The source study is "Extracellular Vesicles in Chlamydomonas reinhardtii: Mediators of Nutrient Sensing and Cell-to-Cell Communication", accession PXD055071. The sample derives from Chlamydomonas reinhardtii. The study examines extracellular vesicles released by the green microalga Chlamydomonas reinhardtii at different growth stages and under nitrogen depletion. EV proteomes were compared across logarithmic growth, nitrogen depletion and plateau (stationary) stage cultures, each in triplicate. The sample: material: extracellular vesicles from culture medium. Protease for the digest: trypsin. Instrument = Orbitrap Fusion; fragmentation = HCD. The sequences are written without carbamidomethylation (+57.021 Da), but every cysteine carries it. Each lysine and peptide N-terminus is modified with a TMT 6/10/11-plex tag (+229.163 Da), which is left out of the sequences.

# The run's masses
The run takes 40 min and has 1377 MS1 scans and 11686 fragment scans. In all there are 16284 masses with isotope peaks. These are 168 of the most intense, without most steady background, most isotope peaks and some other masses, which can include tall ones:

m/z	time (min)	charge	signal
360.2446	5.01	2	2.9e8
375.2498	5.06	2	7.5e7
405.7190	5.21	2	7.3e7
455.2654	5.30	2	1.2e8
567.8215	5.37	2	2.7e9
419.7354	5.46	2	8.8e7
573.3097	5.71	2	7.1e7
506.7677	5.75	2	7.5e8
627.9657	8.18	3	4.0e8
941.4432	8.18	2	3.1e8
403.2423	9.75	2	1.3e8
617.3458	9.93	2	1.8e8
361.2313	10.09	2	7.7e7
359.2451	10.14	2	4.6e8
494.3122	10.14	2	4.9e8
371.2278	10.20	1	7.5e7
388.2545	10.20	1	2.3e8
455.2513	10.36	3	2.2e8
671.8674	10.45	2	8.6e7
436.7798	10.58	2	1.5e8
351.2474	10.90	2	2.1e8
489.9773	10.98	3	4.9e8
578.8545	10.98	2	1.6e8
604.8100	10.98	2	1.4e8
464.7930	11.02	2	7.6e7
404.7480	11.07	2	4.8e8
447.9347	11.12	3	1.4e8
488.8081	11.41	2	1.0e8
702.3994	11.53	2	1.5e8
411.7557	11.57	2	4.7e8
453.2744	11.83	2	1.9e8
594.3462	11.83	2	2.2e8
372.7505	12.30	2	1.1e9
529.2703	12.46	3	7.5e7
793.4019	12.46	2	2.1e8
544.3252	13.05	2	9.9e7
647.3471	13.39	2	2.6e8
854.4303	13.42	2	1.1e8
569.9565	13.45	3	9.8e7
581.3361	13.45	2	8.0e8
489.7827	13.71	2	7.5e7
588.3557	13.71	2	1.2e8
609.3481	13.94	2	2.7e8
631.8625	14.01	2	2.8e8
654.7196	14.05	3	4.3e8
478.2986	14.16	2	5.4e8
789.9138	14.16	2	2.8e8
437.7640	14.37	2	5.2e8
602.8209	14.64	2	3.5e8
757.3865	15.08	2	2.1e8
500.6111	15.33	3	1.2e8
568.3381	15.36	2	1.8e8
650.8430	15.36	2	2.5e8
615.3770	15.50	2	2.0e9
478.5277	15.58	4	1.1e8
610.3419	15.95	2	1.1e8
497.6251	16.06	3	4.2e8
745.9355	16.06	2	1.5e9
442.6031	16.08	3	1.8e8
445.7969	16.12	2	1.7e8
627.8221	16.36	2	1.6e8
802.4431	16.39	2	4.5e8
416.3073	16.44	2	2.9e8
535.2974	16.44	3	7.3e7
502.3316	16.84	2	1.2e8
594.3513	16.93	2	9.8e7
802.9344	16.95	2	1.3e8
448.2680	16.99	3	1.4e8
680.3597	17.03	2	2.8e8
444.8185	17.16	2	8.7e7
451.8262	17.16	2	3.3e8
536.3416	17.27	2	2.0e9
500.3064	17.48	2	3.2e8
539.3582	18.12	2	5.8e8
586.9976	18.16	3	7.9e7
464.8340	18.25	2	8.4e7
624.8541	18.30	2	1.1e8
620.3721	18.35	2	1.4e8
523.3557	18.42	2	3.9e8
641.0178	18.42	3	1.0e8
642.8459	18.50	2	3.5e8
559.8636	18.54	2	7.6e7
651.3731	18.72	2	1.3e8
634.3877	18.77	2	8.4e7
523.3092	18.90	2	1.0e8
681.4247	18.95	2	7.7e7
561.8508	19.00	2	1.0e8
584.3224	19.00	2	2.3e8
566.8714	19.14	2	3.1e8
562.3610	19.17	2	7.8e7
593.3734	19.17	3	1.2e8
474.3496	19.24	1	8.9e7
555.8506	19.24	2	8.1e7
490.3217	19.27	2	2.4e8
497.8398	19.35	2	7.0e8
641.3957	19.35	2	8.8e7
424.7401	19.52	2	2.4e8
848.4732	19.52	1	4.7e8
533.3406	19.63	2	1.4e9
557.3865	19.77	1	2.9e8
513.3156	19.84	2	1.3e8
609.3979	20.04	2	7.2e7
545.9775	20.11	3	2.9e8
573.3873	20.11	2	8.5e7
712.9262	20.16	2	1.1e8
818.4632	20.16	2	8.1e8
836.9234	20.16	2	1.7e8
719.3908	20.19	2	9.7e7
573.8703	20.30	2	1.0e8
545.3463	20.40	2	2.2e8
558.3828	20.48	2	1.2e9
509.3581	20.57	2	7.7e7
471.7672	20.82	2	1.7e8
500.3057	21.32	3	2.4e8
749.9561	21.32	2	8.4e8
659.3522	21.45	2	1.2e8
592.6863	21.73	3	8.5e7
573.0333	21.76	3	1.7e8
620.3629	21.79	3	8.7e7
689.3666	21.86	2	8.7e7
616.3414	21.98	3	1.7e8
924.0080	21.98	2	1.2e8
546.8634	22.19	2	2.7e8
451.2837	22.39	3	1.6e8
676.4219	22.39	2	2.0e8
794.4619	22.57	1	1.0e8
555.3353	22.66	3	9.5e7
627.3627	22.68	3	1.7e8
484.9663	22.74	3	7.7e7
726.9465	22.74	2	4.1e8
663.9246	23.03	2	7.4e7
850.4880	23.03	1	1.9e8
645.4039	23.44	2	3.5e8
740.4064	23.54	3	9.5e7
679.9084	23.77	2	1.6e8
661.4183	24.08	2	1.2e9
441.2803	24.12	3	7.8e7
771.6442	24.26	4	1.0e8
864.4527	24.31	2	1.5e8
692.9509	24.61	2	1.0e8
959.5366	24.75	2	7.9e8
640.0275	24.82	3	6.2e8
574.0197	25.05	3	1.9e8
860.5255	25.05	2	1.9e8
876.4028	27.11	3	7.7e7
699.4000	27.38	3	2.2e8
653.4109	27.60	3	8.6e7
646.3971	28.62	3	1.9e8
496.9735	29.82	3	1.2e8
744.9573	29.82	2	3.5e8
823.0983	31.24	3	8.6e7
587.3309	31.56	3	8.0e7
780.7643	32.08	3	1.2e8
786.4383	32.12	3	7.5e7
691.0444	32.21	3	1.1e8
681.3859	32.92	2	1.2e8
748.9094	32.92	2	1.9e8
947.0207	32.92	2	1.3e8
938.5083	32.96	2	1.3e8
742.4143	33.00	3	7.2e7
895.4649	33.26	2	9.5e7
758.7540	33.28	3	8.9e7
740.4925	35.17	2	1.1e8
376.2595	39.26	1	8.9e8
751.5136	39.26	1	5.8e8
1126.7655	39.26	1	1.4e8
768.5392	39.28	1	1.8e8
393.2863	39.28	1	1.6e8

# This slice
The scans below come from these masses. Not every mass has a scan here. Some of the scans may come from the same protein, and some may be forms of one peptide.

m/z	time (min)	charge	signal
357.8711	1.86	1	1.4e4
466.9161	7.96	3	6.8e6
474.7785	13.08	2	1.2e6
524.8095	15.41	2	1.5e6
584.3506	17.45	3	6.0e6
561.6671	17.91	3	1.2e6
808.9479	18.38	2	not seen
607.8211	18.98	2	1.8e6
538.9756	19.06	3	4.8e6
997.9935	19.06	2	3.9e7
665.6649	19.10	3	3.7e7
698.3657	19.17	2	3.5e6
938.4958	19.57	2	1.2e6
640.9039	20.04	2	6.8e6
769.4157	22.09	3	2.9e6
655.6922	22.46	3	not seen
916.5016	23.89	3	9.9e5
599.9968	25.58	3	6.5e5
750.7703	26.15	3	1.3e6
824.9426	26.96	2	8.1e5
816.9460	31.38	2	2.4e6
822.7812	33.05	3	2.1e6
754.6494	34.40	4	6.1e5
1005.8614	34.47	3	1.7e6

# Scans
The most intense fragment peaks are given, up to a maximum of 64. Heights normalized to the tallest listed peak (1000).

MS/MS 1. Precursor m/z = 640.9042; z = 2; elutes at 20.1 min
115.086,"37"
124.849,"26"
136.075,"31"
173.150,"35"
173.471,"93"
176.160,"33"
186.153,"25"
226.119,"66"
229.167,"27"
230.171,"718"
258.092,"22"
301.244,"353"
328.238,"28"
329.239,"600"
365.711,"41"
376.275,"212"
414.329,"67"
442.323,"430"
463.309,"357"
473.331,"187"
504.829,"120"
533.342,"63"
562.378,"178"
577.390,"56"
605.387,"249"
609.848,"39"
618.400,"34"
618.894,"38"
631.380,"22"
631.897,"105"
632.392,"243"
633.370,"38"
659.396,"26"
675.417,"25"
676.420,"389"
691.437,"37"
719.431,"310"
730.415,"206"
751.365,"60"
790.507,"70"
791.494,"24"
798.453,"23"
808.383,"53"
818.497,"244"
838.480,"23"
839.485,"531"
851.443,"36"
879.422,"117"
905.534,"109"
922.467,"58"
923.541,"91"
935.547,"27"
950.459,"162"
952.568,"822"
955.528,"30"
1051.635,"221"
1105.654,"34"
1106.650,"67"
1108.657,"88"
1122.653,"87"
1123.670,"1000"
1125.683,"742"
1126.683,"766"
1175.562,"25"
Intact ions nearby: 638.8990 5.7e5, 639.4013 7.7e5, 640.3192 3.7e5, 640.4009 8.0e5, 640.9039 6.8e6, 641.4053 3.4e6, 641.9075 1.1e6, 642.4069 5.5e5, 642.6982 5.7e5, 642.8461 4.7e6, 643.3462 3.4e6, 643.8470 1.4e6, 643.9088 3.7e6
Annotation: 376.275 is y(1) +K | 463.309 is y(2) +S | 562.378 is y(3) +V | 676.420 is y(4) +N | 839.485 is y(5) +Y | 952.568 is y(6) +L | 329.239 is b(1) +V | 442.323 is b(2) +L | 605.387 is b(3) +Y | 719.431 is b(4) +N | 818.497 is b(5) +V | 905.534 is b(6) +S | 659.396 is y(4)-NH3 | 935.547 is y(6)-NH3 | 301.244 is a(1) | 414.329 is a(2) | 577.390 is a(3) | 691.437 is a(4) | 790.507 is a(5) | 631.897 is precursor-H2O 2+ | 632.392 is precursor-NH3 2+ | 136.075 is imm. Y | 230.171 is intact tag
Putative IDs:
#1 VLYNVSK, 0.50
#2 VIYNVSK, 0.50
Protein: Flagellar associated protein (CHLRE_02g077800v5, A0A2K3E0C1)

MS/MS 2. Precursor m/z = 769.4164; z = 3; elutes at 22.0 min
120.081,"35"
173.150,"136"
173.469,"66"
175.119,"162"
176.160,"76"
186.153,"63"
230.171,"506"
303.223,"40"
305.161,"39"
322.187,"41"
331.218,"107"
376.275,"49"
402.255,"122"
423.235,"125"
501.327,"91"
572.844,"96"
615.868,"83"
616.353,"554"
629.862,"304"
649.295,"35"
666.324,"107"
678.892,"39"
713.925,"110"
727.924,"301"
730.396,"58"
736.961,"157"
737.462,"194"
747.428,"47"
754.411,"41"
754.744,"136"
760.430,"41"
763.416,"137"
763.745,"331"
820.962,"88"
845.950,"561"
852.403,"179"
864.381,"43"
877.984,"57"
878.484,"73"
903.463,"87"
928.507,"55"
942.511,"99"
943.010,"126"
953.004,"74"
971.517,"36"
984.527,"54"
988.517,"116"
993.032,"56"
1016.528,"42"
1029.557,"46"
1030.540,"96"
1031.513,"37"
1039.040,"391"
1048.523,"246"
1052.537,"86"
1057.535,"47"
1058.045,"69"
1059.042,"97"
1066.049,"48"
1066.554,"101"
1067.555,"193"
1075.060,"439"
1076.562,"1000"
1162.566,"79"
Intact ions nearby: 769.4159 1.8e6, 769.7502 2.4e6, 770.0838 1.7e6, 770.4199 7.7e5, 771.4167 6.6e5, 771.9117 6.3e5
Annotation: nothing assigned
Putative IDs: unassigned

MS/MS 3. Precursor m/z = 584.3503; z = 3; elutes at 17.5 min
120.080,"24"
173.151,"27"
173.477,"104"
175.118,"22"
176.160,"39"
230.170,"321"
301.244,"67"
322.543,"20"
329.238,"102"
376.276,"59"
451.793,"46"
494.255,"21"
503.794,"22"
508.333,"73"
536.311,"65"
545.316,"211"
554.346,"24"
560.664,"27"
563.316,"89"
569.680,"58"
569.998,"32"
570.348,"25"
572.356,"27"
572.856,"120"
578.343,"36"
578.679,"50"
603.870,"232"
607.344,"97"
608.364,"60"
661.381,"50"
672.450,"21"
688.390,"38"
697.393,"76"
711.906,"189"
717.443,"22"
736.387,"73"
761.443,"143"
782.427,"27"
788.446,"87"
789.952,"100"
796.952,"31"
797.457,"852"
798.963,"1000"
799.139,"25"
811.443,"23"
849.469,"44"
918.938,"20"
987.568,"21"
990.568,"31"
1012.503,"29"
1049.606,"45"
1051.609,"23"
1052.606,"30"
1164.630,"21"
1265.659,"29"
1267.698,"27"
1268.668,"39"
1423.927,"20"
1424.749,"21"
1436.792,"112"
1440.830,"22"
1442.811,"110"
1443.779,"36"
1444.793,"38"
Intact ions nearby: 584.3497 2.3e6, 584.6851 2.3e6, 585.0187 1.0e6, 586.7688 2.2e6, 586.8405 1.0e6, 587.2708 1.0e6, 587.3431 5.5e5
Annotation: 376.276 is y(1) +K | 536.311 is y(2) +C | 607.344 is y(3) +A | 736.387 is y(4) +E | 849.469 is y(5) +L | 603.870 is y(6) 2+ +K | 661.381 is y(7) 2+ +D | 711.906 is y(8) 2+ +T | 329.238 is b(1) +V | 545.316 is b(3) +TD | 451.793 is b(4) 2+ +K | 508.333 is b(5) 2+ +L | 572.856 is b(6) 2+ +E | 608.364 is b(7) 2+ +A | 688.390 is b(8) 2+ +C | 301.244 is a(1) | 578.343 is precursor-H2O 3+ | 578.679 is precursor-NH3 3+ | 230.170 is intact tag
Putative IDs:
#1 VTDKLEACK, 0.99
Protein: Carbonic anhydrase 2 (CAH2, P24258)

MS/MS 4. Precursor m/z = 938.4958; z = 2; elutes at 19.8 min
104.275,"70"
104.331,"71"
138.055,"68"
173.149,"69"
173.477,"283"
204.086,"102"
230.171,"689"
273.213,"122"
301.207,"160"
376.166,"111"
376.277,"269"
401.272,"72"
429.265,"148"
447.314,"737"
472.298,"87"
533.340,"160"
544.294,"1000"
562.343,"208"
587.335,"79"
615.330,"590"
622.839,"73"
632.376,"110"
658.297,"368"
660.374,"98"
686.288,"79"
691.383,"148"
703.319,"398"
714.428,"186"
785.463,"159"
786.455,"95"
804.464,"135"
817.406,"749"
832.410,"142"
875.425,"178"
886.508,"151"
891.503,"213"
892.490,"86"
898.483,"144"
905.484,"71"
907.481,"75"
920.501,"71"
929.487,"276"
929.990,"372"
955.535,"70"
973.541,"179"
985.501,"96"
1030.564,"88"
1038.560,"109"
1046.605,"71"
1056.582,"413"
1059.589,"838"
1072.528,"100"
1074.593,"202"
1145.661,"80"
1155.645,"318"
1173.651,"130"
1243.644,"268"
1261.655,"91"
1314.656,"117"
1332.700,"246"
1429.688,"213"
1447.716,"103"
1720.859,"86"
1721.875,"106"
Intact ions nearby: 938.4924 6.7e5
Annotation: 376.277 is y(1) +K | 447.314 is y(2) +A | 562.343 is y(3) +D | 691.383 is y(4) +E | 804.464 is y(5) +L | 891.503 is y(6) +S | 1059.589 is y(8) +PA | 1261.655 is y(9) +W[Oxidation] | 1332.700 is y(10) +A | 1447.716 is y(11) +D | 301.207 is b(1) +A | 429.265 is b(2) +Q | 544.294 is b(3) +D | 615.330 is b(4) +A | 817.406 is b(5) +W[Oxidation] | 985.501 is b(7) +PA | 1072.528 is b(8) +S | 1314.656 is b(10) +LE | 1429.688 is b(11) +D | 786.455 is y(5)-H2O | 1243.644 is y(9)-H2O | 273.213 is a(1) | 401.272 is a(2) | 587.335 is a(4) | 929.487 is precursor-H2O 2+ | 929.990 is precursor-NH3 2+ | 230.171 is intact tag
Putative IDs:
#1 AQDAW[Oxidation]PASLEDAK, 0.90
Protein: Flagellar associated protein (CHLRE_02g077800v5, A0A2K3E0C1)

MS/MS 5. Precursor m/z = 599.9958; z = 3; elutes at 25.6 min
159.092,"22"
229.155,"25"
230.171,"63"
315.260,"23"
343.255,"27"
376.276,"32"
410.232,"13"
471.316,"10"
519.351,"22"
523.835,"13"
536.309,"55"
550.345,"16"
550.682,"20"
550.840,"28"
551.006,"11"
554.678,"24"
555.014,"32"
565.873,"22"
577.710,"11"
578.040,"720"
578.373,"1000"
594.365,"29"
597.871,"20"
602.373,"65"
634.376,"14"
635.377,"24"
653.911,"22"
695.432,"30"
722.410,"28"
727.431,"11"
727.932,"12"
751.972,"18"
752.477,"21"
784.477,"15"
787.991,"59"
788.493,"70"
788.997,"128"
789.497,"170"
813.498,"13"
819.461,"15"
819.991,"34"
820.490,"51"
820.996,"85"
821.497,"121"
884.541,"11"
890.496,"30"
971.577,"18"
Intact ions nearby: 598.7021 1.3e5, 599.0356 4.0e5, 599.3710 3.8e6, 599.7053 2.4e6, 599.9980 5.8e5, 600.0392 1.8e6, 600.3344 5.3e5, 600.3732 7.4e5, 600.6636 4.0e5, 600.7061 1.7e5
Annotation: 376.276 is y(1) +K | 536.309 is y(2) +C | 635.377 is y(3) +V | 722.410 is y(4) +S | 471.316 is b(3) +ALG | 634.376 is b(4) +Y | 819.461 is b(6) +QG | 890.496 is b(7) +A | 159.092 is imm. W | 230.171 is intact tag
Putative IDs:
#1 ALGYQGAWSVCK, 0.90
Protein: Flagellar associated protein (CHLRE_02g077800v5, A0A2K3E0C1)

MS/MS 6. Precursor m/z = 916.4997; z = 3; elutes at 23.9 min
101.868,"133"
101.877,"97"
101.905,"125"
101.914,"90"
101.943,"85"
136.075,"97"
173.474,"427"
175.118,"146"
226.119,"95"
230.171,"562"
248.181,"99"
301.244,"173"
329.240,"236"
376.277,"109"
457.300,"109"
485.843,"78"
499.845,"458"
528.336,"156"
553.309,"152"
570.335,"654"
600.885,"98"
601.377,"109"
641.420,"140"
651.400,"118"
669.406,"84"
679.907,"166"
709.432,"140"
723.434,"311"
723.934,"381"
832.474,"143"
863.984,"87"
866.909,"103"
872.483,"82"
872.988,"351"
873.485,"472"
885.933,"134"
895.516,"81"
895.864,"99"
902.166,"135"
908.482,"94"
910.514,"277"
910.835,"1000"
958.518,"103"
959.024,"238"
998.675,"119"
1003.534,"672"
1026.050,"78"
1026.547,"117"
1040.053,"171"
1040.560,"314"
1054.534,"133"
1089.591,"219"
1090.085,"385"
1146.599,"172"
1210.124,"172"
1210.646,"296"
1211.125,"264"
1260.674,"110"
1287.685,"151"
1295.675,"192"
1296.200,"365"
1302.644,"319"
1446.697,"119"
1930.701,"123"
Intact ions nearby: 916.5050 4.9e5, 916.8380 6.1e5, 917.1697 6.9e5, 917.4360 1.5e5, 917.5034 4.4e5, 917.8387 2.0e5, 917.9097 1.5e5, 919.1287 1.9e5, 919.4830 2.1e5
Annotation: 175.118 is y(1) +R | 570.335 is y(5) | 669.406 is y(6) +V | 832.474 is y(7) +Y | 1003.534 is y(9) +GN | 1302.644 is y(12) +PSD | 1446.697 is y(14) +GS | 1210.124 is y(20) 2+ | 329.240 is b(1) +V | 457.300 is b(2) +Q | 528.336 is b(3) +A | 641.420 is b(4) +I | 998.675 is b(5) +K | 499.845 is b(5) 2+ | 600.885 is b(6) 2+ +W[Oxidation] | 651.400 is b(7) 2+ +T | 679.907 is b(8) 2+ +G | 723.434 is b(9) 2+ +S | 872.988 is b(12) 2+ +PSD | 958.518 is b(14) 2+ +GN | 1040.053 is b(15) 2+ +Y | 1089.591 is b(16) 2+ +V | 553.309 is y(5)-NH3 | 866.909 is y(16)-NH3 2+ | 863.984 is b(12)-H2O 2+ | 301.244 is a(1) | 910.514 is precursor-H2O 3+ | 910.835 is precursor-NH3 3+ | 226.119 is internal-PQ | 136.075 is imm. Y | 230.171 is intact tag | 723.934 is b(9) 2+ isotope | 873.485 is b(12) 2+ isotope | 1040.560 is b(15) 2+ isotope | 1090.085 is b(16) 2+ isotope
Putative IDs:
#1 VQAIKW[Oxidation]TGSPSDGNYVPQLGR, 0.90
Protein: Flagellar associated protein (CHLRE_02g077800v5, A0A2K3E0C1)

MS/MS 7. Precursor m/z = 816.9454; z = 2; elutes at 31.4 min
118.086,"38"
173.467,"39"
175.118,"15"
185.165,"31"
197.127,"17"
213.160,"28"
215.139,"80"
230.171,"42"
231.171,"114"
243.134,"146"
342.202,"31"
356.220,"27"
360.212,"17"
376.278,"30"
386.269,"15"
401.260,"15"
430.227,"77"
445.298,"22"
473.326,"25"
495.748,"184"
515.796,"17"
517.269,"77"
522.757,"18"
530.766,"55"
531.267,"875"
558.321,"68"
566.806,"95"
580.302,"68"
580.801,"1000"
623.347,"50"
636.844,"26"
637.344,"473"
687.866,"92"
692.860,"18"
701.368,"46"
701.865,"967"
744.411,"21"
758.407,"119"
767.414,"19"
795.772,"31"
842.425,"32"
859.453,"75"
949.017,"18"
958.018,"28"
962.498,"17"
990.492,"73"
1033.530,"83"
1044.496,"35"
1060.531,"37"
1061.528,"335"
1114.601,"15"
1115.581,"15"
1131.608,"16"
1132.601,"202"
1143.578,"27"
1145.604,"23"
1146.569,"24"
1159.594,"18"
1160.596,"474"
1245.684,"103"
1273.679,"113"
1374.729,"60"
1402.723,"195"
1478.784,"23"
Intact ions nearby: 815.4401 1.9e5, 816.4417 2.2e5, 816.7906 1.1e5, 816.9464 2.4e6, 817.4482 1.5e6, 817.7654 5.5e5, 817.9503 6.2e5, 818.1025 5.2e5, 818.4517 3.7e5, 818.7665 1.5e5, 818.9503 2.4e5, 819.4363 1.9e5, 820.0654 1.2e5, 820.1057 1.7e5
Annotation: 118.086 is y(1) +V | 231.171 is y(2) +L | 360.212 is y(3) +E | 386.269 is b(1) +R | 558.321 is b(3) +GD | 859.453 is b(6) +ATE | 430.227 is b(6) 2+ | 990.492 is b(7) +M | 495.748 is b(7) 2+ | 1061.528 is b(8) +A | 531.267 is b(8) 2+ | 1160.596 is b(9) +V | 580.801 is b(9) 2+ | 1273.679 is b(10) +I | 637.344 is b(10) 2+ | 1402.723 is b(11) +E | 701.865 is b(11) 2+ | 758.407 is b(12) 2+ +L | 213.160 is y(2)-H2O | 342.202 is y(3)-H2O | 842.425 is b(6)-NH3 | 1044.496 is b(8)-NH3 | 522.757 is b(8)-NH3 2+ | 1143.578 is b(9)-NH3 | 692.860 is b(11)-H2O 2+ | 962.498 is a(7) | 1033.530 is a(8) | 1132.601 is a(9) | 1245.684 is a(10) | 1374.729 is a(11) | 215.139 is internal-IE-CO | 243.134 is internal-IE | 356.220 is internal-IEL | 230.171 is intact tag
Putative IDs:
#1 RGDATEMAVIELV, 0.99
Protein: Large ribosomal subunit protein bL17c (CHLRE_02g108850v5, A8I3M4)

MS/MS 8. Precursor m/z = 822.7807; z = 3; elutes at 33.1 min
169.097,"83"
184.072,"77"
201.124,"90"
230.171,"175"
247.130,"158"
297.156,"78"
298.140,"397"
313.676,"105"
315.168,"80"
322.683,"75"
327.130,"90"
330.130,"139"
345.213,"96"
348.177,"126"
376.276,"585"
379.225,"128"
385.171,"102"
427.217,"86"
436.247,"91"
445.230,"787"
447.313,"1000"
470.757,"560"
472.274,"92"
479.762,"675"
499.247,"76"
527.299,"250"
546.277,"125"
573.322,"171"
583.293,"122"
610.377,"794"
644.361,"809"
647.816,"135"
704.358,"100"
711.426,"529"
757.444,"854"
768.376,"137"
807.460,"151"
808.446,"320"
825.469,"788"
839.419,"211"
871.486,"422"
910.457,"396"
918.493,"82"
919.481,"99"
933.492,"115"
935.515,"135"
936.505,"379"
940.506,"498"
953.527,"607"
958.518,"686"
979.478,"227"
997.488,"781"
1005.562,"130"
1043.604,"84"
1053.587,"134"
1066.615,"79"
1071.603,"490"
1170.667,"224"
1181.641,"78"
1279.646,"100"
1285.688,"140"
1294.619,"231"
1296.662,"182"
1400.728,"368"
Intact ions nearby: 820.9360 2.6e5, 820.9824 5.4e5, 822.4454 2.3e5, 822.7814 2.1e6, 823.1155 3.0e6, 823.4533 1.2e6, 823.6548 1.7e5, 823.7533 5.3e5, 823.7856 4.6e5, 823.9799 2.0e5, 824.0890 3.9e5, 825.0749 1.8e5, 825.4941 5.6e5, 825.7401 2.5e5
Annotation: 376.276 is y(1) +K | 447.313 is y(2) +A | 610.377 is y(3) +Y | 711.426 is y(4) +T | 825.469 is y(5) +N | 953.527 is y(6) +Q | 1066.615 is y(7) +I | 1181.641 is y(8) +D | 1296.662 is y(9) +D | 472.274 is b(2) +NQ | 573.322 is b(3) +T | 644.361 is b(4) +A | 757.444 is b(5) +I | 871.486 is b(6) +N | 958.518 is b(7) +S | 1071.603 is b(8) +L | 1170.667 is b(9) +V | 1285.688 is b(10) +D | 1400.728 is b(11) +D | 807.460 is y(5)-H2O | 808.446 is y(5)-NH3 | 935.515 is y(6)-H2O | 936.505 is y(6)-NH3 | 1279.646 is y(9)-NH3 | 940.506 is b(7)-H2O | 1053.587 is b(8)-H2O | 1043.604 is a(8) | 201.124 is internal-SL | 297.156 is internal-INS-H2O | 315.168 is internal-INS | 330.130 is internal-VDD | 230.171 is intact tag
Putative IDs:
#1 NQTAINSLVDDIQNTYAK, 0.99
Protein: Flagellar associated protein (CHLRE_02g077800v5, A0A2K3E0C1)

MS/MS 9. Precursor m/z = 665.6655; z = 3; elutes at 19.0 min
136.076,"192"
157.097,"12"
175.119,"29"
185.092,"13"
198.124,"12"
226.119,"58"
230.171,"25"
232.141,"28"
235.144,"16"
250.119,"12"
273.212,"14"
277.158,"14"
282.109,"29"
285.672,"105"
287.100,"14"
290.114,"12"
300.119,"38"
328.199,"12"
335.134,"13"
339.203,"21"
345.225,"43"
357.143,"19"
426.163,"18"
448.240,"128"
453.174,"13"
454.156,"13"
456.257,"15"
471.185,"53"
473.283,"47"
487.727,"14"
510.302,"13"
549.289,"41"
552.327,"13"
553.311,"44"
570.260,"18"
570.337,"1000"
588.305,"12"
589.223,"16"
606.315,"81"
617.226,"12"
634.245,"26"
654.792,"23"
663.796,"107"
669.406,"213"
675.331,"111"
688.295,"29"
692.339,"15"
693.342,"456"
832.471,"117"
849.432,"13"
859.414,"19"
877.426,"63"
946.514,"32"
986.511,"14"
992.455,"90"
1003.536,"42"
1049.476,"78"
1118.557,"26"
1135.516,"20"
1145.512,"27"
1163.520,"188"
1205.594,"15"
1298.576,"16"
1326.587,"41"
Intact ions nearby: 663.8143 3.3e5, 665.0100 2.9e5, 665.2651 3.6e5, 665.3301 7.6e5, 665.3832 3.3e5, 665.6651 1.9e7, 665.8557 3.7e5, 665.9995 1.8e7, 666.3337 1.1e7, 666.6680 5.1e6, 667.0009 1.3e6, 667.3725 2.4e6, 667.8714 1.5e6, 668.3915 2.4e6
Relative to scan 6, the neutral mass is about 752.50 Da lighter. Shared peaks include scan 6's y(1), y(5), y(6), y(7) and y(9).
Annotation: 175.119 is y(1) +R | 232.141 is y(2) +G | 345.225 is y(3) +L | 473.283 is y(4) +Q | 570.337 is y(5) +P | 285.672 is y(5) 2+ | 669.406 is y(6) +V | 832.471 is y(7) +Y | 946.514 is y(8) +N | 1003.536 is y(9) +G | 1118.557 is y(10) +D | 1205.594 is y(11) +S | 448.240 is b(1) +W[Dioxidation] | 549.289 is b(2) +T | 606.315 is b(3) +G | 693.342 is b(4) +S | 877.426 is b(6) +PS | 992.455 is b(7) +D | 1049.476 is b(8) +G | 1163.520 is b(9) +N | 1326.587 is b(10) +Y | 328.199 is y(3)-NH3 | 456.257 is y(4)-NH3 | 553.311 is y(5)-NH3 | 277.158 is y(5)-NH3 2+ | 986.511 is y(9)-NH3 | 588.305 is b(3)-H2O | 675.331 is b(4)-H2O | 859.414 is b(6)-H2O | 1145.512 is b(9)-H2O | 849.432 is a(6) | 157.097 is internal-SP-CO | 185.092 is internal-SP | 198.124 is internal-PQ-CO | 226.119 is internal-PQ | 282.109 is internal-PSD-H2O | 287.100 is internal-DGN | 300.119 is internal-PSD | 335.134 is internal-GNY | 339.203 is internal-PQL | 357.143 is internal-PSDG | 471.185 is internal-PSDGN | 634.245 is internal-PSDGNY | 136.076 is imm. Y | 230.171 is intact tag
Putative IDs:
#1 W[Dioxidation]TGSPSDGNYVPQLGR, 0.90
Protein: Flagellar associated protein (CHLRE_02g077800v5, A0A2K3E0C1)

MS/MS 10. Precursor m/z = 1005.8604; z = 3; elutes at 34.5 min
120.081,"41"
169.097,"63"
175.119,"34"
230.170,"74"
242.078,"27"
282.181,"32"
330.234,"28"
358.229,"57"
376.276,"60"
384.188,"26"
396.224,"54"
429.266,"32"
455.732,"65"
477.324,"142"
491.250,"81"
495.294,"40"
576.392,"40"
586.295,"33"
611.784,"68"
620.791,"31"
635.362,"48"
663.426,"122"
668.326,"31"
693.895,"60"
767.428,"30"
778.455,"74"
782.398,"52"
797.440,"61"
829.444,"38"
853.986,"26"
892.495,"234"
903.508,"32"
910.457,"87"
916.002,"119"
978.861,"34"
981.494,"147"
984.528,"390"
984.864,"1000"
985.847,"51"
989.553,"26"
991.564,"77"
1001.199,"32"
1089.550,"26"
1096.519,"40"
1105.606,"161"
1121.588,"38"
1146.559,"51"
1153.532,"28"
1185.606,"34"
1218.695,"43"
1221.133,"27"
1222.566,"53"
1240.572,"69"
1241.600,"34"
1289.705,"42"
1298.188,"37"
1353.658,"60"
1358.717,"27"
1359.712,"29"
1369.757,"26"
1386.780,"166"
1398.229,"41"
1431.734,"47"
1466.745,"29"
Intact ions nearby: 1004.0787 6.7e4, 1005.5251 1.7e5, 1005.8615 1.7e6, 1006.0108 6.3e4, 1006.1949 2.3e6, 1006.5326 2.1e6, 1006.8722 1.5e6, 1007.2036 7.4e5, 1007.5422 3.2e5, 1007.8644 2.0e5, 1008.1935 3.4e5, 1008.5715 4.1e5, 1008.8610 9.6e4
Annotation: 175.119 is y(1) +R | 586.295 is y(5) | 1089.550 is y(9) | 1146.559 is y(10) +G | 1358.717 is y(12) +LV | 916.002 is y(14) 2+ +KD | 358.229 is b(1) +Q | 429.266 is b(2) +A | 829.444 is b(10) 2+ | 384.188 is y(3)-NH3 | 1121.588 is b(8)-CH4SO | 330.234 is a(1) | 984.528 is precursor-CH4SO 3+ | 120.081 is imm. F | 230.170 is intact tag | 984.864 is precursor-CH4SO 3+ isotope | 1359.712 is y(12) isotope
Putative IDs:
#1 QAM[Oxidation]AFLYDKDLVGNLFENAPER, 0.90
Protein: Large ribosomal subunit protein bL17c (CHLRE_02g108850v5, A8I3M4)

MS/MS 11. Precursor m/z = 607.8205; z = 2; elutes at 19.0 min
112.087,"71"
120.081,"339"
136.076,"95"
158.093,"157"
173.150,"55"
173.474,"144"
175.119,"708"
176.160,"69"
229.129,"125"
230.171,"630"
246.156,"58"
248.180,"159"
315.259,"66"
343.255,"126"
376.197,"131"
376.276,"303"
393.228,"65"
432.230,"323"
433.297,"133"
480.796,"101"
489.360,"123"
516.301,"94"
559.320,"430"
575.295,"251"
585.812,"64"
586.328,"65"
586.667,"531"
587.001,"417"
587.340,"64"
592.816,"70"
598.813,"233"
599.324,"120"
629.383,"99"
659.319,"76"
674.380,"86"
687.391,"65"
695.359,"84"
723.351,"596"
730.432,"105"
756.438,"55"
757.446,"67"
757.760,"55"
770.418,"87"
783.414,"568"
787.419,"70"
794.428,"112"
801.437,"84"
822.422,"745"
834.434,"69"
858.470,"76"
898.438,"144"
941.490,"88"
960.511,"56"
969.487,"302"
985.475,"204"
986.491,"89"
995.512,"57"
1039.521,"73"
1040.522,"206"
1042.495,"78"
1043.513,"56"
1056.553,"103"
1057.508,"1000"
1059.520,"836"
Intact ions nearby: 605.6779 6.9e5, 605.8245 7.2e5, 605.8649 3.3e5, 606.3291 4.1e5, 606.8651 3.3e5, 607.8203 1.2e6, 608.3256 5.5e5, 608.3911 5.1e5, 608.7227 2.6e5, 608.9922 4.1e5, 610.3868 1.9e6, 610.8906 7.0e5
Annotation: 175.119 is y(1) +R | 246.156 is y(2) +A | 393.228 is y(3) +F | 783.414 is y(7) | 898.438 is y(8) +D | 432.230 is b(2) +SD | 723.351 is b(5) +GSF | 822.422 is b(6) +V | 969.487 is b(7) +F | 1040.522 is b(8) +A | 158.093 is y(1)-NH3 | 229.129 is y(2)-NH3 | 376.197 is y(3)-NH3 | 695.359 is a(5) | 794.428 is a(6) | 941.490 is a(7) | 598.813 is precursor-H2O 2+ | 112.087 is imm. R-NH3 | 120.081 is imm. F | 230.171 is intact tag
Putative IDs:
#1 SDGSFVFAR, 0.99
Protein: Uncharacterized protein (CHLRE_05g244350v5, A0A2K3DS89)

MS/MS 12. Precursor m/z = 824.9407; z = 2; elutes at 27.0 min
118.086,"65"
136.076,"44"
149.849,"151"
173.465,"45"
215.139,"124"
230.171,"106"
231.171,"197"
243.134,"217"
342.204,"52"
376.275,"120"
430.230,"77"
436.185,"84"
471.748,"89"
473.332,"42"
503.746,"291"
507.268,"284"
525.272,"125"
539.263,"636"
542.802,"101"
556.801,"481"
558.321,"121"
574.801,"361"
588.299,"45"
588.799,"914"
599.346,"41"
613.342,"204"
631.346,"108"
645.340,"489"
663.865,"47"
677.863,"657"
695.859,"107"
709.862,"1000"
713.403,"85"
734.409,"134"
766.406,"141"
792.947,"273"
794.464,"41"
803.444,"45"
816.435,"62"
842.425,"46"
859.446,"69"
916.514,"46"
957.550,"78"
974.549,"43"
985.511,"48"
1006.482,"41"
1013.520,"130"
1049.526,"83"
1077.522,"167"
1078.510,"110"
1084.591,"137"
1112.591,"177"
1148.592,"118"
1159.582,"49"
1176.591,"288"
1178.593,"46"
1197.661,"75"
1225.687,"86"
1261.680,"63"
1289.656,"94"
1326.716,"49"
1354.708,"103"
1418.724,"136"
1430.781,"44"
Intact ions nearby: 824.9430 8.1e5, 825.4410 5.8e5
Relative to scan 7, this peptide measures about 15.99 Da heavier. Shared peaks include scan 7's b(3), b(6), b(6) 2+, y(1) and y(2). Shifted by that mass, divided by the ion's charge: that scan's b(7) to 1006.482, b(7) 2+ to 503.746, b(8) to 1077.522, b(8) 2+ to 539.263, b(9) to 1176.591.
Annotation: 118.086 is y(1) +V | 231.171 is y(2) +L | 558.321 is b(3) +RGD | 859.446 is b(6) +ATE | 430.230 is b(6) 2+ | 1006.482 is b(7) +M[Oxidation] | 503.746 is b(7) 2+ | 1077.522 is b(8) +A | 539.263 is b(8) 2+ | 1176.591 is b(9) +V | 588.799 is b(9) 2+ | 645.340 is b(10) 2+ +I | 1418.724 is b(11) +E | 709.862 is b(11) 2+ | 766.406 is b(12) 2+ +L | 342.204 is y(3)-H2O | 842.425 is b(6)-NH3 | 1013.520 is b(8)-CH4SO | 1112.591 is b(9)-CH4SO | 1049.526 is a(8) | 1148.592 is a(9) | 792.947 is precursor-CH4SO 2+ | 816.435 is precursor-NH3 2+ | 215.139 is internal-IE-CO | 243.134 is internal-IE | 230.171 is intact tag
Putative IDs:
#1 RGDATEM[Oxidation]AVIELV, 0.99
Protein: Large ribosomal subunit protein bL17c (CHLRE_02g108850v5, A8I3M4)

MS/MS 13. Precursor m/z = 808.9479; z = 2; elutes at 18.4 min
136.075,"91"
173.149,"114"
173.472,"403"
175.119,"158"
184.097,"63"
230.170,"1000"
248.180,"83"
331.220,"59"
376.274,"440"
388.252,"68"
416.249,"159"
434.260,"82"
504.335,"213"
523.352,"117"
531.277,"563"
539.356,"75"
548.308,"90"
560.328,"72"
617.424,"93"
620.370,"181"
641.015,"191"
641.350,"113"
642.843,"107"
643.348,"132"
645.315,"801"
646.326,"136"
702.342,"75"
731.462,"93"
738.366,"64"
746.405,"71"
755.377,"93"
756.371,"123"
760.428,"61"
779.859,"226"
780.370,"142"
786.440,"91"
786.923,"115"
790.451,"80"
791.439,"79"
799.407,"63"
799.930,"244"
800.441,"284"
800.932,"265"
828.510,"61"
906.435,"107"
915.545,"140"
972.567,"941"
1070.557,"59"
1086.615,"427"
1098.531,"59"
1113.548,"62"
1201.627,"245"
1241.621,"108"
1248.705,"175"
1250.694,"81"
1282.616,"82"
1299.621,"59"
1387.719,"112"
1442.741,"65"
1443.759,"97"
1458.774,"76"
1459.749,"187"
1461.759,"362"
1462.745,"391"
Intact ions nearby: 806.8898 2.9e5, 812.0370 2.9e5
Annotation: 376.274 is y(1) +K | 504.335 is y(2) +Q | 617.424 is y(3) +L | 731.462 is y(4) +N | 915.545 is y(6) +PS | 972.567 is y(7) +G | 1086.615 is y(8) +N | 1201.627 is y(9) +N[Deamidated] | 416.249 is b(1) +W | 531.277 is b(2) +N[Deamidated] | 645.315 is b(3) +N | 702.342 is b(4) +G | 799.407 is b(5) +P | 1113.548 is b(8) +SNL | 1241.621 is b(9) +Q | 388.252 is a(1) | 799.930 is precursor-H2O 2+ | 800.441 is precursor-NH3 2+ | 230.170 is intact tag
Putative IDs:
#1 WN[Deamidated]NGPSNLQK, 0.95
#2 WNN[Deamidated]GPSNLQK, 0.05
Protein: Flagellar associated protein (CHLRE_02g077800v5, A0A2K3E0C1)

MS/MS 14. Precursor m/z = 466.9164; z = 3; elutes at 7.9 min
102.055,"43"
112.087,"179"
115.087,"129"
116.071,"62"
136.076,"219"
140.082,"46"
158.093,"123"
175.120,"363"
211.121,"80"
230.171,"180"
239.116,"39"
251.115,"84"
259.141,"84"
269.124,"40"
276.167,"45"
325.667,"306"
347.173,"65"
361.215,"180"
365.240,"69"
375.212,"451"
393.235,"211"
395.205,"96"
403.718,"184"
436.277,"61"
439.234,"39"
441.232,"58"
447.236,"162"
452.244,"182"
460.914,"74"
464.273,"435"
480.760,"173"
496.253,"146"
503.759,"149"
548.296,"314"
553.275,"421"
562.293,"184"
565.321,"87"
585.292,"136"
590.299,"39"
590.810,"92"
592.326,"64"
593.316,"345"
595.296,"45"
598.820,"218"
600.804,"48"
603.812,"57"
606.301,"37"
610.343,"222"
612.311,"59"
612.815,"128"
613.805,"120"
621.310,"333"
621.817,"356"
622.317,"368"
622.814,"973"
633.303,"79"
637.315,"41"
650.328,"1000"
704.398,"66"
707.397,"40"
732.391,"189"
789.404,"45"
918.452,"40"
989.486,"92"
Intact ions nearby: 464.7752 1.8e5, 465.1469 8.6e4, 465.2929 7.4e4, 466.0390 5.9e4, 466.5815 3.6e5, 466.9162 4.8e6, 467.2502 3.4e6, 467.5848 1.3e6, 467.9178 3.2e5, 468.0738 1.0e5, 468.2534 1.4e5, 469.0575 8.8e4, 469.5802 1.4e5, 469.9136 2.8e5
Annotation: 175.120 is y(1) +R | 276.167 is y(2) +T | 439.234 is y(3) +Y | 496.253 is y(4) +G | 553.275 is y(5) +G | 650.328 is y(6) +P | 325.667 is y(6) 2+ | 403.718 is y(7) 2+ +R | 503.759 is y(9) 2+ +AE | 393.235 is b(1) +Y | 464.273 is b(2) +A | 593.316 is b(3) +E | 375.212 is b(4) 2+ +R | 480.760 is b(7) 2+ +PGG | 562.293 is b(8) 2+ +Y | 612.815 is b(9) 2+ +T | 158.093 is y(1)-NH3 | 259.141 is y(2)-NH3 | 633.303 is y(6)-NH3 | 789.404 is y(7)-NH3 | 395.205 is y(7)-NH3 2+ | 918.452 is y(8)-NH3 | 989.486 is y(9)-NH3 | 732.391 is b(4)-NH3 | 603.812 is b(9)-H2O 2+ | 365.240 is a(1) | 436.277 is a(2) | 565.321 is a(3) | 460.914 is precursor-H2O 3+ | 102.055 is imm. E | 112.087 is imm. R-NH3 | 136.076 is imm. Y | 230.171 is intact tag
Putative IDs:
#1 YAERPGGYTR, 0.99
Protein: Large ribosomal subunit protein bL17c (CHLRE_02g108850v5, A8I3M4)

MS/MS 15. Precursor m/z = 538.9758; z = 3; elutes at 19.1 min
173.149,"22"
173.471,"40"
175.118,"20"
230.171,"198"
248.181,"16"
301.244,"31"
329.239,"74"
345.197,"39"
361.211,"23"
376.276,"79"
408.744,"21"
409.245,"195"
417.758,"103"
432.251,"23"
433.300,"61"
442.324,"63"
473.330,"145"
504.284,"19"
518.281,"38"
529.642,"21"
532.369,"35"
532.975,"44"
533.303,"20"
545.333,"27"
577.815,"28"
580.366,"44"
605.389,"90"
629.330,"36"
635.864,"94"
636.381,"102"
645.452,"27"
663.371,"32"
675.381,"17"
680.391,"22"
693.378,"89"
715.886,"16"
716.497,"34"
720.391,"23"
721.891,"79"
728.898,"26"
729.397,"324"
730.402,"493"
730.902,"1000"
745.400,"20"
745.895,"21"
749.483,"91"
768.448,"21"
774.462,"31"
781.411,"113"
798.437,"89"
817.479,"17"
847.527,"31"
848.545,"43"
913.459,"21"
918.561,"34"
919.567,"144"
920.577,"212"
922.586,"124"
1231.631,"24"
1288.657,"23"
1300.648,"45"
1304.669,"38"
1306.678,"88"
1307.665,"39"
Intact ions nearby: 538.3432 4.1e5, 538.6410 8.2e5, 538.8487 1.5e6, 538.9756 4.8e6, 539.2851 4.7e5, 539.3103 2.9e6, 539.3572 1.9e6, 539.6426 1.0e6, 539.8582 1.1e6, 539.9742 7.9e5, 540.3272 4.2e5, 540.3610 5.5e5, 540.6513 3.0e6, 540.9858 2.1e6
Annotation: 376.276 is y(1) +K | 433.300 is y(2) +G | 580.366 is y(3) +F | 798.437 is y(4) +W[Dioxidation] | 913.459 is y(5) +D | 635.864 is y(6) 2+ +K | 345.197 is b(1) +D | 817.479 is b(3) +KD | 409.245 is b(3) 2+ | 518.281 is b(4) 2+ +W[Dioxidation] | 781.411 is y(4)-NH3 | 532.975 is precursor-H2O 3+ | 533.303 is precursor-NH3 3+ | 230.171 is intact tag
Putative IDs:
#1 DKDW[Dioxidation]FGK, 0.90
Protein: C2 domain-containing protein (CHLRE_02g110350v5, A0A2K3E2Y6)

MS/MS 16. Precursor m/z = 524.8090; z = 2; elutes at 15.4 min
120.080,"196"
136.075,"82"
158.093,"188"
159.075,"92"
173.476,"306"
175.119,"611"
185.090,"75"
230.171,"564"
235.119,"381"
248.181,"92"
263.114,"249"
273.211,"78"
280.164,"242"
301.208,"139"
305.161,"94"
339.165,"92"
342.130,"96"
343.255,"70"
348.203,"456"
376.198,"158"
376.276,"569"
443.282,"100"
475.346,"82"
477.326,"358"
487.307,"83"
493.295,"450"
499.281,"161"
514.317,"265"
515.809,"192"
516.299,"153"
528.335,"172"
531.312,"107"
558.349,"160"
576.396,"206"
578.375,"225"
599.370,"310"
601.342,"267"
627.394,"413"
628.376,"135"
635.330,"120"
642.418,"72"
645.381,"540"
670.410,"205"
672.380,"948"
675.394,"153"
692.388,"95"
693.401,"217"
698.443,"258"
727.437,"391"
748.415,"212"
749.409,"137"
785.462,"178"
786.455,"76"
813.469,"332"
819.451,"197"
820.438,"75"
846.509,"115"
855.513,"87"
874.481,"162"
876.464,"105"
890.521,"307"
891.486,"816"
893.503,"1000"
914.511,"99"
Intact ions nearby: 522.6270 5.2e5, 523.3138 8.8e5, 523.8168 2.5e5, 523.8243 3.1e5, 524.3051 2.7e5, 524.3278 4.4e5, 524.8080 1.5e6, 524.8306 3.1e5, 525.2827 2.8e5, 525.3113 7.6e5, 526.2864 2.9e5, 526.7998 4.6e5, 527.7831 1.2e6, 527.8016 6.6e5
Annotation: 175.119 is y(1) +R | 748.415 is y(7) | 301.208 is b(1) +A | 599.370 is b(4) +AVQ | 670.410 is b(5) +A | 727.437 is b(6) +G | 874.481 is b(7) +F | 158.093 is y(1)-NH3 | 305.161 is y(2)-NH3 | 273.211 is a(1) | 642.418 is a(5) | 846.509 is a(7) | 515.809 is precursor-H2O 2+ | 516.299 is precursor-NH3 2+ | 120.080 is imm. F | 230.171 is intact tag
Putative IDs:
#1 AAVQAGFR, 0.55
Protein: HNH nuclease domain-containing protein (CHLRE_12g496900v5, A0A2K3D3H3), if the peptide is right

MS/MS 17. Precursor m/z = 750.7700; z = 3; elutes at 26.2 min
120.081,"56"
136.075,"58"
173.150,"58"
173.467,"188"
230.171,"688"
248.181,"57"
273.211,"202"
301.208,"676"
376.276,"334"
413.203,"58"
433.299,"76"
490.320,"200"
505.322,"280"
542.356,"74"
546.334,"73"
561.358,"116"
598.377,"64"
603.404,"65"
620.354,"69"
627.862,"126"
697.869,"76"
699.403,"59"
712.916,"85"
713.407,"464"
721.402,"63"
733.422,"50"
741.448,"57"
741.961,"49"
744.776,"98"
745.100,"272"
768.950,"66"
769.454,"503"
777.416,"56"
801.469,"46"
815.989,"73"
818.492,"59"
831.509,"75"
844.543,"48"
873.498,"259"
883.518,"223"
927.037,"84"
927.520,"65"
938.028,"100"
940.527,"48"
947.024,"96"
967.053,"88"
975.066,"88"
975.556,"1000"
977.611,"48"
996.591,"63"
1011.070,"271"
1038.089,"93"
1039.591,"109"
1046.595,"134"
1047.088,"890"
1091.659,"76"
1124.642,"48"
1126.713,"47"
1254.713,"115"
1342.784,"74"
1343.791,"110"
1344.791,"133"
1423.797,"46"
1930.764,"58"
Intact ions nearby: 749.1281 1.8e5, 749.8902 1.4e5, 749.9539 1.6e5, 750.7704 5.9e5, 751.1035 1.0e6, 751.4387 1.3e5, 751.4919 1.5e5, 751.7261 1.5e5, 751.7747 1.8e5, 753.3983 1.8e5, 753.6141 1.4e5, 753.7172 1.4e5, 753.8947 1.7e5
Annotation: 376.276 is y(1) +K | 505.322 is y(2) +E | 620.354 is y(3) +D | 977.611 is y(4) +K | 1091.659 is y(5) +N | 546.334 is y(5) 2+ | 1254.713 is y(6) +Y | 627.862 is y(6) 2+ | 712.916 is y(8) 2+ +GI | 769.454 is y(9) 2+ +L | 927.037 is y(12) 2+ +SLD | 975.556 is y(13) 2+ +P | 301.208 is b(1) +A | 598.377 is b(4) +PSL | 713.407 is b(5) +D | 883.518 is b(7) +LG | 996.591 is b(8) +I | 815.989 is b(11) 2+ +YNK | 873.498 is b(12) 2+ +D | 938.028 is b(13) 2+ +E | 967.053 is y(13)-NH3 2+ | 273.211 is a(1) | 744.776 is precursor-H2O 3+ | 745.100 is precursor-NH3 3+ | 413.203 is internal-PSLD | 136.075 is imm. Y | 230.171 is intact tag
Putative IDs:
#1 APSLDLGIYNKDEK, 0.99
Protein: Uncharacterized protein (CHLRE_05g244350v5, A0A2K3DS89)

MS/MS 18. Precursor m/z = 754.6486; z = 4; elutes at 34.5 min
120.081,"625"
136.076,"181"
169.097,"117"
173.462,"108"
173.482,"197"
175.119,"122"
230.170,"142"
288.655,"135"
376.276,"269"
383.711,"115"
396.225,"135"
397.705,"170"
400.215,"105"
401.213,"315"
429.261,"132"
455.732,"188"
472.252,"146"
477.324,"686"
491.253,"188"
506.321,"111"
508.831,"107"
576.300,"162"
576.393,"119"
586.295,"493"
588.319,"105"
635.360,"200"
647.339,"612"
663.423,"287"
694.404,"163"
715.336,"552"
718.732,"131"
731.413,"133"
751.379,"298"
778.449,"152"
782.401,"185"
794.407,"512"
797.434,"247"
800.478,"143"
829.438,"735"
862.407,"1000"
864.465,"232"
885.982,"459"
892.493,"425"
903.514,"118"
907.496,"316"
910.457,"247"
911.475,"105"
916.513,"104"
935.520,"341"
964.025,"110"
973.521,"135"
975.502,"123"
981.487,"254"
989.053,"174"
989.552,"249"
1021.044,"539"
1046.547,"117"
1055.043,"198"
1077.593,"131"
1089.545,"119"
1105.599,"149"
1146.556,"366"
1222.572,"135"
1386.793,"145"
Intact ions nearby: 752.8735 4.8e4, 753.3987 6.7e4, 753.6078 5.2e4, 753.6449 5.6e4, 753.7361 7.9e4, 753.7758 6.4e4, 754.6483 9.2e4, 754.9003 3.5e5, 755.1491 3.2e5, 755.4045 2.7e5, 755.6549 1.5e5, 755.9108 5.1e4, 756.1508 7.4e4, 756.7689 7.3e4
Same neutral mass as scan 10, at another charge and at about the same time. Shared peaks include scan 10's b(2), b(10) 2+, y(1), y(5), y(9) and y(10).
Annotation: 175.119 is y(1) +R | 401.213 is y(3) +PE | 472.252 is y(4) +A | 586.295 is y(5) +N | 715.336 is y(6) +E | 862.407 is y(7) +F | 975.502 is y(8) +L | 1089.545 is y(9) +N | 1146.556 is y(10) +G | 973.521 is y(15) 2+ | 1055.043 is y(16) 2+ +Y | 429.261 is b(2) +QA | 576.300 is b(3) +M[Oxidation] | 647.339 is b(4) +A | 794.407 is b(5) +F | 907.496 is b(6) +L | 829.438 is b(10) 2+ | 885.982 is b(11) 2+ +L | 935.520 is b(12) 2+ +V | 964.025 is b(13) 2+ +G | 1021.044 is b(14) 2+ +N | 1077.593 is b(15) 2+ +L | 1046.547 is y(16)-NH3 2+ | 169.097 is internal-AP | 588.319 is internal-DKD | 751.379 is internal-YDKD | 120.081 is imm. F | 136.076 is imm. Y | 230.170 is intact tag
Putative IDs:
#1 QAM[Oxidation]AFLYDKDLVGNLFENAPER, 0.99
Protein: Large ribosomal subunit protein bL17c (CHLRE_02g108850v5, A8I3M4)

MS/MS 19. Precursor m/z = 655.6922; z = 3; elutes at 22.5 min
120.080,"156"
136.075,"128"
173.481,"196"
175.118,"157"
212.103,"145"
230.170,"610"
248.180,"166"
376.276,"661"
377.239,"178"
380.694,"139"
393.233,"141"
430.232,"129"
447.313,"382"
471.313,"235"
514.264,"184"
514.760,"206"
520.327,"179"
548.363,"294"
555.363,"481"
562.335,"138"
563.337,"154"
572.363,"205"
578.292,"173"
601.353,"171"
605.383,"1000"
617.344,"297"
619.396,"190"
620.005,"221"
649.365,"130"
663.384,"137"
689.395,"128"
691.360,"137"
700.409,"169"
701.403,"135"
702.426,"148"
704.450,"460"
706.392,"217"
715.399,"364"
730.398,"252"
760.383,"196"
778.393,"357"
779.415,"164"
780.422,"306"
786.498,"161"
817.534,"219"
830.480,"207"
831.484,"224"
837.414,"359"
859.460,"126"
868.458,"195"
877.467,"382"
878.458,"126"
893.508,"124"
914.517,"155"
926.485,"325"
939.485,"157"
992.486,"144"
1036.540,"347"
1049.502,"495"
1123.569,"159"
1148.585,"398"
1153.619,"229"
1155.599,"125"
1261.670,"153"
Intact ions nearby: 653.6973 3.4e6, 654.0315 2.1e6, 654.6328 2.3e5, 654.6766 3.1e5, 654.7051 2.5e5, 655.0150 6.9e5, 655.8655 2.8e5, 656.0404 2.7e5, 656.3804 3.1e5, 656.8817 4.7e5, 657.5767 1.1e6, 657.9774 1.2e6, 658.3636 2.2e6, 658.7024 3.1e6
Annotation: 376.276 is y(1) +K | 447.313 is y(2) +A | 562.335 is y(3) +N[Deamidated] | 649.365 is y(4) +S | 706.392 is y(5) +G | 1153.619 is y(9) | 471.313 is b(3) +GAL | 715.399 is b(5) +PM[Oxidation] | 926.485 is b(7) +PN | 136.075 is imm. Y | 230.170 is intact tag
Putative IDs:
#1 GALPM[Oxidation]PNIGYGSN[Deamidated]AK, 0.90
#2 GALP[Oxidation]MPNIGYGSN[Deamidated]AK, 0.05
Protein: Uncharacterized protein (CHLRE_06g289550v5, A8J2G4)

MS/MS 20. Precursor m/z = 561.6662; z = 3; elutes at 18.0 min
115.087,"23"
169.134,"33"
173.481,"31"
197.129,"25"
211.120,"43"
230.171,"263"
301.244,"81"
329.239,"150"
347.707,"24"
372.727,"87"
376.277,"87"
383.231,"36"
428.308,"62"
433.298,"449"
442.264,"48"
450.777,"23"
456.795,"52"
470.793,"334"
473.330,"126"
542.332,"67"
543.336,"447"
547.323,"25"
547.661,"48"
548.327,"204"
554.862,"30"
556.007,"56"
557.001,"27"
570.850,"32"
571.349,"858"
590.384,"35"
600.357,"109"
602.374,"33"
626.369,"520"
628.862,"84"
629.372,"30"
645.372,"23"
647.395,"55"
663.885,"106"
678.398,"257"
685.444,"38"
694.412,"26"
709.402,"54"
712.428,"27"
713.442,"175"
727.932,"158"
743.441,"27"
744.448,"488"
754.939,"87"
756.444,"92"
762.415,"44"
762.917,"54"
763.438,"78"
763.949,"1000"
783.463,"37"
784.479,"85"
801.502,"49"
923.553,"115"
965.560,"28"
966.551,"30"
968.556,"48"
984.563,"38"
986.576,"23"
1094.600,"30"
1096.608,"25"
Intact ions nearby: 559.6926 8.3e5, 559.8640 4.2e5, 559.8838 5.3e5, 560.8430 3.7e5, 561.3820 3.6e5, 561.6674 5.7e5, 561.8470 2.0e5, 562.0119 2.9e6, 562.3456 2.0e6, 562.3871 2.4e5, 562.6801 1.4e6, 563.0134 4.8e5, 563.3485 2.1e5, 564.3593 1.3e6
Annotation: 376.277 is y(1) +K | 473.330 is y(2) +P | 602.374 is y(3) +Q[Deamidated] | 450.777 is y(6) 2+ +ANI | 329.239 is b(1) +V | 712.428 is b(6) | 783.463 is b(7) +A | 442.264 is y(6)-NH3 2+ | 694.412 is b(6)-H2O | 301.244 is a(1) | 230.171 is intact tag
Putative IDs:
#1 VPAAGSAANIQ[Deamidated]PK, 0.45
Protein: Flagellar associated protein (CHLRE_02g077800v5, A0A2K3E0C1), if the peptide is right

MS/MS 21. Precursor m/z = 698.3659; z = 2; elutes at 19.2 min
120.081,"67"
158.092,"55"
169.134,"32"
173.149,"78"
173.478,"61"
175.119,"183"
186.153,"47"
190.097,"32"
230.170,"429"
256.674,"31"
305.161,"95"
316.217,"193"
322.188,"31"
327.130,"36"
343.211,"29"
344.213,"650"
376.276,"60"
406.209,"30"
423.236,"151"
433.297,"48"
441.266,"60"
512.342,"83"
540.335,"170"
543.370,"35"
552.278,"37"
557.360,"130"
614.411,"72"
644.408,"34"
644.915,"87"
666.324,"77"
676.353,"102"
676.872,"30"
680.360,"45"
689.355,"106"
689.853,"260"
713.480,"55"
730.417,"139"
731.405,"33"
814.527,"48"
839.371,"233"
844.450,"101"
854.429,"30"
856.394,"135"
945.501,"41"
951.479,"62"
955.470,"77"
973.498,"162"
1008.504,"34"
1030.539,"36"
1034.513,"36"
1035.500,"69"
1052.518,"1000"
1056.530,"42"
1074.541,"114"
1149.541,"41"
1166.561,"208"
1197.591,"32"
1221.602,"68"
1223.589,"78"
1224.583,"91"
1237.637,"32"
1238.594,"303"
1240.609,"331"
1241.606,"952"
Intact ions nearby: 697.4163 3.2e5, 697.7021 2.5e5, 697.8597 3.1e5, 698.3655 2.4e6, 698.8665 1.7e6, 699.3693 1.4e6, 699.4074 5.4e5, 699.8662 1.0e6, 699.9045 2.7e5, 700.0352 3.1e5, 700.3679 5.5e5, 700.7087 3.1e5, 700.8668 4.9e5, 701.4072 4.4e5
Annotation: 175.119 is y(1) +R | 322.188 is y(2) +F | 423.236 is y(3) +T | 552.278 is y(4) +E | 666.324 is y(5) +N | 856.394 is y(6) +W[Trp->Kynurenin] | 955.470 is y(7) +V | 1052.518 is y(8) +P | 344.213 is b(1) +N | 441.266 is b(2) +P | 540.335 is b(3) +V | 730.417 is b(4) +W[Trp->Kynurenin] | 844.450 is b(5) +N | 973.498 is b(6) +E | 1074.541 is b(7) +T | 1221.602 is b(8) +F | 158.092 is y(1)-NH3 | 305.161 is y(2)-NH3 | 406.209 is y(3)-NH3 | 839.371 is y(6)-NH3 | 1034.513 is y(8)-H2O | 1035.500 is y(8)-NH3 | 1056.530 is b(7)-H2O | 316.217 is a(1) | 512.342 is a(3) | 945.501 is a(6) | 689.355 is precursor-H2O 2+ | 689.853 is precursor-NH3 2+ | 120.081 is imm. F | 230.170 is intact tag
Putative IDs:
#1 NPVW[Trp->Kynurenin]NETFR, 0.90
Protein: C2 domain-containing protein (CHLRE_02g110350v5, A0A2K3E2Y6)

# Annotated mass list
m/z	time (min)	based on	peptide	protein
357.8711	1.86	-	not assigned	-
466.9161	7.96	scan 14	YAERPGGYTR	Large ribosomal subunit protein bL17c (A8I3M4)
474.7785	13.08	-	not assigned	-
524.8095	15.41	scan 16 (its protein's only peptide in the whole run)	AAVQAGFR (uncertain)	HNH nuclease domain-containing protein (A0A2K3D3H3), if the peptide is right (rests on one peptide)
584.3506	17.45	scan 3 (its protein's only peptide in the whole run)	VTDKLEACK	CAH2 (rests on one peptide)
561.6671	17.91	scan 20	VPAAGSAANIQ[Deamidated]PK (only a guess)	Flagellar associated protein (A0A2K3E0C1), if the peptide is right
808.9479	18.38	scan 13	WN[Deamidated]NGPSNLQK (site uncertain)	Flagellar associated protein (A0A2K3E0C1)
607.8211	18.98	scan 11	SDGSFVFAR	Uncharacterized protein (A0A2K3DS89)
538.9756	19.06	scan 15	DKDW[Dioxidation]FGK	C2 domain-containing protein (A0A2K3E2Y6)
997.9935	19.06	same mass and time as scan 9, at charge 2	W[Dioxidation]TGSPSDGNYVPQLGR	Flagellar associated protein (A0A2K3E0C1)
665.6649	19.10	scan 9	W[Dioxidation]TGSPSDGNYVPQLGR	Flagellar associated protein (A0A2K3E0C1)
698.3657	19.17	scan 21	NPVW[Trp->Kynurenin]NETFR	C2 domain-containing protein (A0A2K3E2Y6)
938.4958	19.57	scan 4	AQDAW[Oxidation]PASLEDAK	Flagellar associated protein (A0A2K3E0C1)
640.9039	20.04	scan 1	VLYNVSK (I or L uncertain)	Flagellar associated protein (A0A2K3E0C1)
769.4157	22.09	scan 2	not assigned	-
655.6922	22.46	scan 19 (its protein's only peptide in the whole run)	GALPM[Oxidation]PNIGYGSN[Deamidated]AK (site uncertain)	Uncharacterized protein (A8J2G4) (rests on one peptide)
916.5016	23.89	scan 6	VQAIKW[Oxidation]TGSPSDGNYVPQLGR	Flagellar associated protein (A0A2K3E0C1)
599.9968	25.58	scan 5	ALGYQGAWSVCK	Flagellar associated protein (A0A2K3E0C1)
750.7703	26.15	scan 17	APSLDLGIYNKDEK	Uncharacterized protein (A0A2K3DS89)
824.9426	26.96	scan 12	RGDATEM[Oxidation]AVIELV	Large ribosomal subunit protein bL17c (A8I3M4)
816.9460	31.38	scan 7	RGDATEMAVIELV	Large ribosomal subunit protein bL17c (A8I3M4)
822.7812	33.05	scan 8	NQTAINSLVDDIQNTYAK	Flagellar associated protein (A0A2K3E0C1)
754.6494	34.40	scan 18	QAM[Oxidation]AFLYDKDLVGNLFENAPER	Large ribosomal subunit protein bL17c (A8I3M4)
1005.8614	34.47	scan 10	QAM[Oxidation]AFLYDKDLVGNLFENAPER	Large ribosomal subunit protein bL17c (A8I3M4)

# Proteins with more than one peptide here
- Scans 1, 4, 5, 6, 8, 9 and 13: 7 peptides of Flagellar associated protein (CHLRE_02g077800v5, A0A2K3E0C1). These scans cover residues 44-53, 125-136, 163-175, 389-406 and 696-723 of its 813 residues. Scan 20 may belong here too.
- Scans 7, 10, 12, 14 and 18: 3 peptides of Large ribosomal subunit protein bL17c (CHLRE_02g108850v5, A8I3M4). These scans cover residues 121-152 and 161-173 of its 173 residues.
- Scans 11 and 17: 2 peptides of Uncharacterized protein (CHLRE_05g244350v5, A0A2K3DS89). These scans cover residues 197-205 and 244-257 of its 268 residues.
- Scans 15 and 21: 2 peptides of C2 domain-containing protein (CHLRE_02g110350v5, A0A2K3E2Y6). These scans cover residues 20-26 and 51-59 of its 278 residues.